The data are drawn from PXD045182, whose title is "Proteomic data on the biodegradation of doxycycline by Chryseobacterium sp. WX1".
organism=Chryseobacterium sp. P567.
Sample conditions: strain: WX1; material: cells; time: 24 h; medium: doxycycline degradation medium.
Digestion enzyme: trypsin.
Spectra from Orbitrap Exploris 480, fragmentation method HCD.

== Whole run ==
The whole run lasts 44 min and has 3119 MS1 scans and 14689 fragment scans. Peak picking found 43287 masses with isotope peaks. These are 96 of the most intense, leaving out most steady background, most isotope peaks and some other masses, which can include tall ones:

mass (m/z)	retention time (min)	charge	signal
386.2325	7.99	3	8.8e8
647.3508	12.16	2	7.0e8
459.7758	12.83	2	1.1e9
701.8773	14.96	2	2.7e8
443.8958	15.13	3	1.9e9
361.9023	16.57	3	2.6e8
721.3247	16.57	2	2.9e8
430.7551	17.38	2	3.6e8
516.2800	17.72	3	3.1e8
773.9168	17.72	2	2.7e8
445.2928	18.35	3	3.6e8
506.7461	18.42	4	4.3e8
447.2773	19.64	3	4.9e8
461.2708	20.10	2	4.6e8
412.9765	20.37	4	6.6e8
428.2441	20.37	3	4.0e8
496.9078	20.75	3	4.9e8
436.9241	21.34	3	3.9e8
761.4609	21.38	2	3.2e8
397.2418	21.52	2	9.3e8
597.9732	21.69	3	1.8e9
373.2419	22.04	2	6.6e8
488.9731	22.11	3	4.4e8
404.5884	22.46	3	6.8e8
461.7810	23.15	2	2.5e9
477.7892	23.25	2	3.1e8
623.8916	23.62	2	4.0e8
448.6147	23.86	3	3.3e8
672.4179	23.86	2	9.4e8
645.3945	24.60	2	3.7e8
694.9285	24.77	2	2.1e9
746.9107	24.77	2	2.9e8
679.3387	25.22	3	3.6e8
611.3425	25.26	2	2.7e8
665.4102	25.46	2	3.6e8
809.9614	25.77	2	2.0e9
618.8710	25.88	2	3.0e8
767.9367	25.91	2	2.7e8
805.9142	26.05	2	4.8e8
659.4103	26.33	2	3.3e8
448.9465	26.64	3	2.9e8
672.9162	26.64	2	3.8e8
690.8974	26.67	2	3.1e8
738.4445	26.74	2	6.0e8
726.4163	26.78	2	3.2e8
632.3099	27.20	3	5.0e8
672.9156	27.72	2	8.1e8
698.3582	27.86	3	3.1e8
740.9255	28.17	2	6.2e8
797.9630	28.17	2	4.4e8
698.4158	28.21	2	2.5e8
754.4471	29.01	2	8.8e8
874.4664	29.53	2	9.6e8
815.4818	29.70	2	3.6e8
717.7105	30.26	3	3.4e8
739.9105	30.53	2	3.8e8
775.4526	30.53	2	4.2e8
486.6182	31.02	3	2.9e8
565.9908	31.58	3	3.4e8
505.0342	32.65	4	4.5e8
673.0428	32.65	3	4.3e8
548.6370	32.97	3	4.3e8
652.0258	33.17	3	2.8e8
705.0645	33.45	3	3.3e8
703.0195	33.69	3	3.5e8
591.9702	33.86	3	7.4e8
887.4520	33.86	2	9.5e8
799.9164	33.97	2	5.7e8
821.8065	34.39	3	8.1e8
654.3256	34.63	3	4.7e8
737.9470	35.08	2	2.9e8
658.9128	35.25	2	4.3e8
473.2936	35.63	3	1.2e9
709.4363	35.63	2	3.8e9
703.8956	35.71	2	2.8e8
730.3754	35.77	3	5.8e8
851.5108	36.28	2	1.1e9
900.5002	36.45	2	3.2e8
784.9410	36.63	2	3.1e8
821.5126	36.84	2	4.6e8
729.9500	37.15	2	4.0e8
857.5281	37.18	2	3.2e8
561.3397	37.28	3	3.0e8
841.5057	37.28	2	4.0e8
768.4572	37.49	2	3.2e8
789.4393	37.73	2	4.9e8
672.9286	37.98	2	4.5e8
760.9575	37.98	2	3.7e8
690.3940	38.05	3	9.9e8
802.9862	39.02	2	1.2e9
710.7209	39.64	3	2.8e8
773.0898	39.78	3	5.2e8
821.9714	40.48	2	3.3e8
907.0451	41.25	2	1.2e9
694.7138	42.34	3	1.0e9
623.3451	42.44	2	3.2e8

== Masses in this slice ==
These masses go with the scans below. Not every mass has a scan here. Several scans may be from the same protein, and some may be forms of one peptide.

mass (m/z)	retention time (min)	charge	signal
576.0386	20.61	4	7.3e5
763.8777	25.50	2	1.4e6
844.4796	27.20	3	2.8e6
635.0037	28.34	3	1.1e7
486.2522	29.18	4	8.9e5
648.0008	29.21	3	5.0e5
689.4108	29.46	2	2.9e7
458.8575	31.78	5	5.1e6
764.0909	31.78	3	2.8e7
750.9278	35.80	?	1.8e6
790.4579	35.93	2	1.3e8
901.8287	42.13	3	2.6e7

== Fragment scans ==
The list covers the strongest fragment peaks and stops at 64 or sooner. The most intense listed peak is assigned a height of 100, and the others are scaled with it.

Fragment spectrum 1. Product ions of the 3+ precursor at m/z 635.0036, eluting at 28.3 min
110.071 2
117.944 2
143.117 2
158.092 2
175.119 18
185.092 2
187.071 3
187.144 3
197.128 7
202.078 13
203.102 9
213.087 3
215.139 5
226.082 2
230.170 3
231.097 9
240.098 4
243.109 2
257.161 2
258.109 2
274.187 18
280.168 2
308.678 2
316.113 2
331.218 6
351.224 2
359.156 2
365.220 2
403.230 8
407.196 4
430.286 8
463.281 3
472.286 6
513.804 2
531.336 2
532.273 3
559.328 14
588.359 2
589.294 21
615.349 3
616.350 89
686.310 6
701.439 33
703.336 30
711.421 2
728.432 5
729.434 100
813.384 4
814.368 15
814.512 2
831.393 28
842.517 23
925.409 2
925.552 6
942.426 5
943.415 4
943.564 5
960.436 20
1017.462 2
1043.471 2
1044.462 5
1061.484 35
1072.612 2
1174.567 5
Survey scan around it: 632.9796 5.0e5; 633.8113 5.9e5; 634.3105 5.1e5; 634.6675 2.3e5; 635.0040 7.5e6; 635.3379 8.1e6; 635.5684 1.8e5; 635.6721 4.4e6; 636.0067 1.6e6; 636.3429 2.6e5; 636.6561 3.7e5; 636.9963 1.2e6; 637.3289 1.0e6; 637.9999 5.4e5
Matches:
#1 (+229.16)-TVEGIITEQNGEEVR: 0.99
Protein: Oleate hydratase (EU348_03940, A0A411DJC5, Chryseobacterium indologenes)
Explained peaks:
y1-NH3 158.09
y1 175.12
internal EG 187.07
internal IT-CO 187.14
internal IT-H2O 197.13
internal TE-CO 203.10
internal TE-H2O 213.09
internal IT 215.14
intact tag 230.17
internal TE 231.10
internal EQ-H2O 240.10
internal QN 243.11
y2-NH3 257.16
internal EQ 258.11
y2 274.19
internal GEE 316.11
b1 331.22
internal TEQ 359.16
y3 403.23
y7-H2O++ 407.20
b2 430.29
a3 531.34
y4 532.27
b3 559.33
a4 588.36
y5 589.29
b4 616.35
y6-NH3 686.31
a5 701.44
y6 703.34
b5-H2O 711.42
b5 729.43
y7-H2O 813.38
y7-NH3 814.37
y7 831.39
b6 842.52
b7-H2O 925.55
y8-H2O 942.43
y8-NH3 943.42
b7 943.56
y8 960.44
y9-H2O 1043.47
y9-NH3 1044.46
y9 1061.48
b8 1072.61
y10 1174.57

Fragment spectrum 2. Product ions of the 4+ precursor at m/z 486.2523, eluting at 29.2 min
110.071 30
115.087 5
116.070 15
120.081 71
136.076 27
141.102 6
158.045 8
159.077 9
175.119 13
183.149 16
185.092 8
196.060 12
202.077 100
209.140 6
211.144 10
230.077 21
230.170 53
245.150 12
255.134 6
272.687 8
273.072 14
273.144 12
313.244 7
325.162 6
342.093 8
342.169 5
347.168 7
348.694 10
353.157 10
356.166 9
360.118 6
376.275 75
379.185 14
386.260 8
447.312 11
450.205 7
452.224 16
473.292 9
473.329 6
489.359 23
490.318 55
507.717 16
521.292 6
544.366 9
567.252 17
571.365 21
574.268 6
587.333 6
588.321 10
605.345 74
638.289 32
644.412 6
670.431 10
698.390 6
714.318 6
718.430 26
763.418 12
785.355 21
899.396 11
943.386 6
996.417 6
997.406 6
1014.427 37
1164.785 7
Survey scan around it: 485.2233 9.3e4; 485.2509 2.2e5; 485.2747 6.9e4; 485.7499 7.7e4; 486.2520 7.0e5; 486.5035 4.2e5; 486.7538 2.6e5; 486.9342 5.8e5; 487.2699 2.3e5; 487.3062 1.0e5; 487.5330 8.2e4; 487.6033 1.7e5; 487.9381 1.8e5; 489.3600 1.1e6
Matches:
#1 ASGHVDAFNDPLIDNK(+229.16): 0.99
Protein: Glycine--tRNA ligase (glyQS, A0A411DRF4, Chryseobacterium indologenes)
Explained peaks:
Imm-H 110.07
Imm-F 120.08
b2 159.08
internal PL-CO 183.15
internal PL 211.14
internal ND 230.08
intact tag 230.17
a4 325.16
b4 353.16
y1 376.28
b9++ 450.21
b5 452.22
y2-NH3 473.29
y2 490.32
b10++ 507.72
b6 567.25
y3-H2O 587.33
y3-NH3 588.32
y3 605.35
b7 638.29
y4 718.43
b8 785.36
b9 899.40
b10-H2O 996.42
b10-NH3 997.41
b10 1014.43

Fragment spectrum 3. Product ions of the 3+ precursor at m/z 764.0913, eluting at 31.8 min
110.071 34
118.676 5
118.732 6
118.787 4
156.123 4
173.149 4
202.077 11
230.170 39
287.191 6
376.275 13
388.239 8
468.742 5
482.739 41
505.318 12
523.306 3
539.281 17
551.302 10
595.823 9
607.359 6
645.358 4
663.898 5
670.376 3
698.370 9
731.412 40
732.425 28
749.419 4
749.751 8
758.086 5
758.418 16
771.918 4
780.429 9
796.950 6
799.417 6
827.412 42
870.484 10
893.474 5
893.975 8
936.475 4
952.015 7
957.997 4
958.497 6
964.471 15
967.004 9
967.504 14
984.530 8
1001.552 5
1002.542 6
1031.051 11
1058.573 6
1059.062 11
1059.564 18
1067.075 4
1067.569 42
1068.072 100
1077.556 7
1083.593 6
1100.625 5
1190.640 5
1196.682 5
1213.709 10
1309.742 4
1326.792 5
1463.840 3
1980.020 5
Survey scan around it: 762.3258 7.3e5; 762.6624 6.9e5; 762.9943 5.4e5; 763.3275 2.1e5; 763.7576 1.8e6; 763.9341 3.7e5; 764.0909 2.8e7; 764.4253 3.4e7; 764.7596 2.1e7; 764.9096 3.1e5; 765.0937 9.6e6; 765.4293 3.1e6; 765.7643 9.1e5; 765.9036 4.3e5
Matches:
#1 (+229.16)-GTYFEHILVNRPEEK(+229.16): 0.99
Protein: Oleate hydratase (EU348_03940, A0A411DJC5, Chryseobacterium indologenes)
Explained peaks:
Imm-H 110.07
intact tag 230.17
b1 287.19
y1 376.28
b2 388.24
b6++ 482.74
y2 505.32
a3 523.31
b7++ 539.28
b3 551.30
b8++ 595.82
y8++ 607.36
b9++ 645.36
y9++ 663.90
a4 670.38
b4 698.37
y4 731.41
y10++ 732.43
precursor-H2O+++ 758.09
precursor-NH3+++ 758.42
b11-NH3++ 771.92
b11++ 780.43
y11++ 796.95
a5 799.42
b5 827.41
y12++ 870.48
b13++ 893.47
b13++ isotope 893.98
a6 936.48
y13++ 952.02
b14++ 958.00
b14++ isotope 958.50
b6 964.47
y6-NH3 984.53
y6 1001.55
y14++ 1002.54
b7 1077.56
y7-NH3 1083.59
y7 1100.63
b8 1190.64
y8-NH3 1196.68
y8 1213.71
y9 1326.79
y10 1463.84

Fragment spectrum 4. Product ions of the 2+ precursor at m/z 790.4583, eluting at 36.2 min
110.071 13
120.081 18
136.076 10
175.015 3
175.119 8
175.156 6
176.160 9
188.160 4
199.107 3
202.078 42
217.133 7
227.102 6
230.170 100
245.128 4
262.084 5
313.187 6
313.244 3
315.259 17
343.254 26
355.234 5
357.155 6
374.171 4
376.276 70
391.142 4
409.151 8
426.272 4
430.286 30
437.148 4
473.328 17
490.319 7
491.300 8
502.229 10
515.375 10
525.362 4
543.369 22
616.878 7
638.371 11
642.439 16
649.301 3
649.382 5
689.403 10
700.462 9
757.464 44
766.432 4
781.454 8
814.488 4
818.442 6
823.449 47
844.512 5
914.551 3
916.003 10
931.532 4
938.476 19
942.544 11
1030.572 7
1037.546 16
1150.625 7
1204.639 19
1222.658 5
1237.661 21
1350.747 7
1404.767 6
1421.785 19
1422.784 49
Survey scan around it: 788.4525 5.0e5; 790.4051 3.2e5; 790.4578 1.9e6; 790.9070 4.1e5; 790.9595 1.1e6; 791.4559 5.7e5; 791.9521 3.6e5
Matches:
#1 (+229.16)-LSIVDGQFDK(+229.16): 0.99
Protein: Efflux RND transporter periplasmic adaptor subunit (EU348_06045, A0A411DK79, Chryseobacterium indologenes)
Explained peaks:
Imm-F 120.08
intact tag 230.17
a1 315.26
b1 343.25
y1 376.28
b2 430.29
y2 491.30
a3 515.38
b3-H2O 525.36
b3 543.37
y3 638.37
b4 642.44
b5 757.46
y4 766.43
precursor-H2O++ 781.45
b6 814.49
y5 823.45
a7 914.55
y6 938.48
b7 942.54
y7 1037.55
y8 1150.63
b9 1204.64
y9 1237.66

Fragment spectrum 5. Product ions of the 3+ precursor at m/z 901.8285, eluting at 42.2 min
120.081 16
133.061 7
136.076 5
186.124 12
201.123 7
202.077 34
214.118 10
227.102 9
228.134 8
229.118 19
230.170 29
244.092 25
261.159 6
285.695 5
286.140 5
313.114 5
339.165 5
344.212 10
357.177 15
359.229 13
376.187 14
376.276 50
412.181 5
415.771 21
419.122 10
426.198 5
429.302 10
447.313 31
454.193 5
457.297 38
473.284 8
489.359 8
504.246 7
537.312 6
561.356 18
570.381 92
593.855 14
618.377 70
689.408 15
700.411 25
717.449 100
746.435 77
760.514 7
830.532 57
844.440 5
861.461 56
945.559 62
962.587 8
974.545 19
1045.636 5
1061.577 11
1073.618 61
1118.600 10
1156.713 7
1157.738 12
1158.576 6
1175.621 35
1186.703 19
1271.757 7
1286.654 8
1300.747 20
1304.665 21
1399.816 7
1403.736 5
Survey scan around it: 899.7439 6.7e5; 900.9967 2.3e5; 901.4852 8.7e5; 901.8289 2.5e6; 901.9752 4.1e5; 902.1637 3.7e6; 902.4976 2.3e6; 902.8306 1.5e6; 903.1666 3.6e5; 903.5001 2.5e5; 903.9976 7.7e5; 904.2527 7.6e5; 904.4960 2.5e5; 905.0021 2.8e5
Matches:
#1 (+229.16)-NIIFLDQLNVEGGSLDGAGNAK(+229.16): 0.99
Protein: Oleate hydratase (EU348_03940, A0A411DJC5, Chryseobacterium indologenes)
Explained peaks:
Imm-F 120.08
internal NV-CO 186.12
internal SL 201.12
internal NV 214.12
internal LN 228.13
internal LD 229.12
intact tag 230.17
internal DQ 244.09
internal IF 261.16
internal VEG 286.14
b1 344.21
internal LDQ 357.18
internal FLD 376.19
y1 376.28
a2 429.30
y2 447.31
b2 457.30
internal FLDQ 504.25
y3 561.36
b3 570.38
y4 618.38
y5 689.41
b4 717.45
y6 746.44
b5 830.53
y7-NH3 844.44
y7 861.46
b6 945.56
y8 974.55
y9 1061.58
b7 1073.62
y10 1118.60
y11 1175.62
b8 1186.70
y12-H2O 1286.65
b9 1300.75
y12 1304.67
b10 1399.82
y13 1403.74

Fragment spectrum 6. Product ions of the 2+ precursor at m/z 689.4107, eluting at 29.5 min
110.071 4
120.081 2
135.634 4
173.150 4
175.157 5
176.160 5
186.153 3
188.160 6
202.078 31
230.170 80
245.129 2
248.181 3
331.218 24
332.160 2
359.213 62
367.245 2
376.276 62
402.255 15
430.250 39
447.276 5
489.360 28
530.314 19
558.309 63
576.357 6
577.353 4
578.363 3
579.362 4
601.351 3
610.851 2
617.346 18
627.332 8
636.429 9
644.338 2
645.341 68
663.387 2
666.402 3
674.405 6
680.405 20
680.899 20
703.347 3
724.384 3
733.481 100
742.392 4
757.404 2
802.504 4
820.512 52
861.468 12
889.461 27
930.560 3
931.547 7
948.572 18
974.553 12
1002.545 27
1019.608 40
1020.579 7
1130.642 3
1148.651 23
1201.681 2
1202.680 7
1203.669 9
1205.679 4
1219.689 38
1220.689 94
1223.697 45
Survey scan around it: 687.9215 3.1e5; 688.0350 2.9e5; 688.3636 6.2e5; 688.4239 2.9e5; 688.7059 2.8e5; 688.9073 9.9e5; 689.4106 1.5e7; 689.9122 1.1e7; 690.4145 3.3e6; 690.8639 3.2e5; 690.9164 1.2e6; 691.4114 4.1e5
Matches:
#1 (+229.16)-EAQSPFLK(+229.16): 0.99
Protein: Peptidase M16 (AOB46_09135, A0A0N0IWD5, Chryseobacterium indologenes)
Explained peaks:
Imm-F 120.08
intact tag 230.17
internal PF 245.13
a1 331.22
internal SPF 332.16
b1 359.21
y4++ 367.25
y1 376.28
a2 402.26
b2 430.25
y2 489.36
a3 530.31
b3 558.31
a4 617.35
b4-H2O 627.33
y3 636.43
b4 645.34
precursor-H2O++ 680.41
precursor-NH3++ 680.90
b5-H2O 724.38
y4 733.48
b5 742.39
y5-H2O 802.50
y5 820.51
a6 861.47
b6 889.46
y6-H2O 930.56
y6-NH3 931.55
y6 948.57
a7 974.55
b7 1002.55
y7 1019.61

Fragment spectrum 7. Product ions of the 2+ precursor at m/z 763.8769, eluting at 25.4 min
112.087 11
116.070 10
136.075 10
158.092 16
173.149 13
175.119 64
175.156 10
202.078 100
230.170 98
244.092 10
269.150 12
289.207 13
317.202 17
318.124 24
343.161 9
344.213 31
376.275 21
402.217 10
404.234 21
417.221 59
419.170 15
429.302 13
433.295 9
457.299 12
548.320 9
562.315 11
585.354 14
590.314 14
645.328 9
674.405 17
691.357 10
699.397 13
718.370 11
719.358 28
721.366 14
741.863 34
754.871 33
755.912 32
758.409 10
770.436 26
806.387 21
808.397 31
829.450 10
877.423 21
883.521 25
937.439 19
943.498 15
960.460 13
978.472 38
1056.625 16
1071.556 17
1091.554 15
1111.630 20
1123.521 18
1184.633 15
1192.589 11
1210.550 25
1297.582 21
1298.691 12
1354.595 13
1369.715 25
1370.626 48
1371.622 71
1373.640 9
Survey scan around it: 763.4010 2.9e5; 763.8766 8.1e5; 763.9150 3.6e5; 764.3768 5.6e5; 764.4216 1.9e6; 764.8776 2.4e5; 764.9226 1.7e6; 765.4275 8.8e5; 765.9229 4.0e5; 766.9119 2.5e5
Matches:
#1 (+229.16)-SSWESATLTC(+57.02)R: 0.99
Protein: Oleate hydratase (EU348_03940, A0A411DJC5, Chryseobacterium indologenes)
Explained peaks:
Imm-R-NH3 112.09
y1-NH3 158.09
y1 175.12
intact tag 230.17
a1 289.21
b1 317.20
y2-NH3 318.12
b2 404.23
y3-NH3 419.17
a3 562.32
b3 590.31
a4 691.36
b4 719.36
y6 721.37
precursor-H2O++ 754.87
b5 806.39
y7 808.40
b6 877.42
y8 937.44
b7-H2O 960.46
b7 978.47
b8 1091.55
y9 1123.52
y10 1210.55

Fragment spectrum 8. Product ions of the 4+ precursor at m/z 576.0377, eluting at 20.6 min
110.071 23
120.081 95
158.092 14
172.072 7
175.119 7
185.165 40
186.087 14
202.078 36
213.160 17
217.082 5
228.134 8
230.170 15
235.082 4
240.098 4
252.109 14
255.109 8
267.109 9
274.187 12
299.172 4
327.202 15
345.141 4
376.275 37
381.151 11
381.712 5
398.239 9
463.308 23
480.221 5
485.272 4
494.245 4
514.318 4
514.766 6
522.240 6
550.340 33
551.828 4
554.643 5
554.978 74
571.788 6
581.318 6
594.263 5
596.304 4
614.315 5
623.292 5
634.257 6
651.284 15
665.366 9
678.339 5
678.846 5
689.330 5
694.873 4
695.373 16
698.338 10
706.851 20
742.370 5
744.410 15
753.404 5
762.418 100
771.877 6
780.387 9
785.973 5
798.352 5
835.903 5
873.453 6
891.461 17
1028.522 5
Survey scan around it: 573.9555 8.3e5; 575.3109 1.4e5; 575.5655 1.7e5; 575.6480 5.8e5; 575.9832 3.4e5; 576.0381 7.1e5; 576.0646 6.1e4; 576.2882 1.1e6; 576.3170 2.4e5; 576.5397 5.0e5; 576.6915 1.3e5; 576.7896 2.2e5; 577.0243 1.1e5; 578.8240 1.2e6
Matches:
#1 VLNASEQFGNVNHEPDSSK(+229.16): 0.99
Protein: Oleate hydratase (EU348_03940, A0A411DJC5, Chryseobacterium indologenes)
Explained peaks:
Imm-H 110.07
Imm-F 120.08
internal NA-CO 158.09
internal GN 172.07
a2 185.17
internal NA 186.09
b2 213.16
internal SE 217.08
internal LN 228.13
intact tag 230.17
internal NH 252.11
internal HE 267.11
internal LNA 299.17
b3 327.20
internal SEQ 345.14
y1 376.28
internal NHE 381.15
y5++ 381.71
b4 398.24
y2 463.31
internal VNHE 480.22
b5 485.27
y7++ 514.77
y3 550.34
y8++ 571.79
b6-H2O 596.30
b6 614.32
y4 665.37
y10++ 678.34
y10++ isotope 678.85
y11-NH3++ 698.34
y11++ 706.85
b7 742.37
y5-H2O 744.41
y5 762.42
y12-NH3++ 771.88
y12++ 780.39
y13-NH3++ 835.90
y6-H2O 873.45
y6 891.46
y7 1028.52

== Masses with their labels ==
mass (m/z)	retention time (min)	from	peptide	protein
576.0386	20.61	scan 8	VLNASEQFGNVNHEPDSSK(+229.16)	Oleate hydratase (A0A411DJC5)
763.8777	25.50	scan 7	(+229.16)-SSWESATLTC(+57.02)R	Oleate hydratase (A0A411DJC5)
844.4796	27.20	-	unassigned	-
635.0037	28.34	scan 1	(+229.16)-TVEGIITEQNGEEVR	Oleate hydratase (A0A411DJC5)
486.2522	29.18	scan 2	ASGHVDAFNDPLIDNK(+229.16)	glyQS
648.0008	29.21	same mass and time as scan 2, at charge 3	ASGHVDAFNDPLIDNK(+229.16)	glyQS
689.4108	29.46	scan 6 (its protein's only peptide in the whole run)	(+229.16)-EAQSPFLK(+229.16)	Peptidase M16 (A0A0N0IWD5) (rests on one peptide)
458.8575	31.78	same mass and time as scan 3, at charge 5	(+229.16)-GTYFEHILVNRPEEK(+229.16)	Oleate hydratase (A0A411DJC5)
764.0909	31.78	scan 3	(+229.16)-GTYFEHILVNRPEEK(+229.16)	Oleate hydratase (A0A411DJC5)
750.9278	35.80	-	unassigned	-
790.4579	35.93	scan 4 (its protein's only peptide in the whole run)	(+229.16)-LSIVDGQFDK(+229.16)	Efflux RND transporter periplasmic adaptor subunit (A0A411DK79) (rests on one peptide)
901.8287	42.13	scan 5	(+229.16)-NIIFLDQLNVEGGSLDGAGNAK(+229.16)	Oleate hydratase (A0A411DJC5)

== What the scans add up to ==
- Scans 1, 3, 5, 7 and 8: 5 peptides of Oleate hydratase (EU348_03940, A0A411DJC5, Chryseobacterium indologenes). These scans cover residues 11-29, 91-112, 303-317, 387-397 and 609-623 of its 642 residues.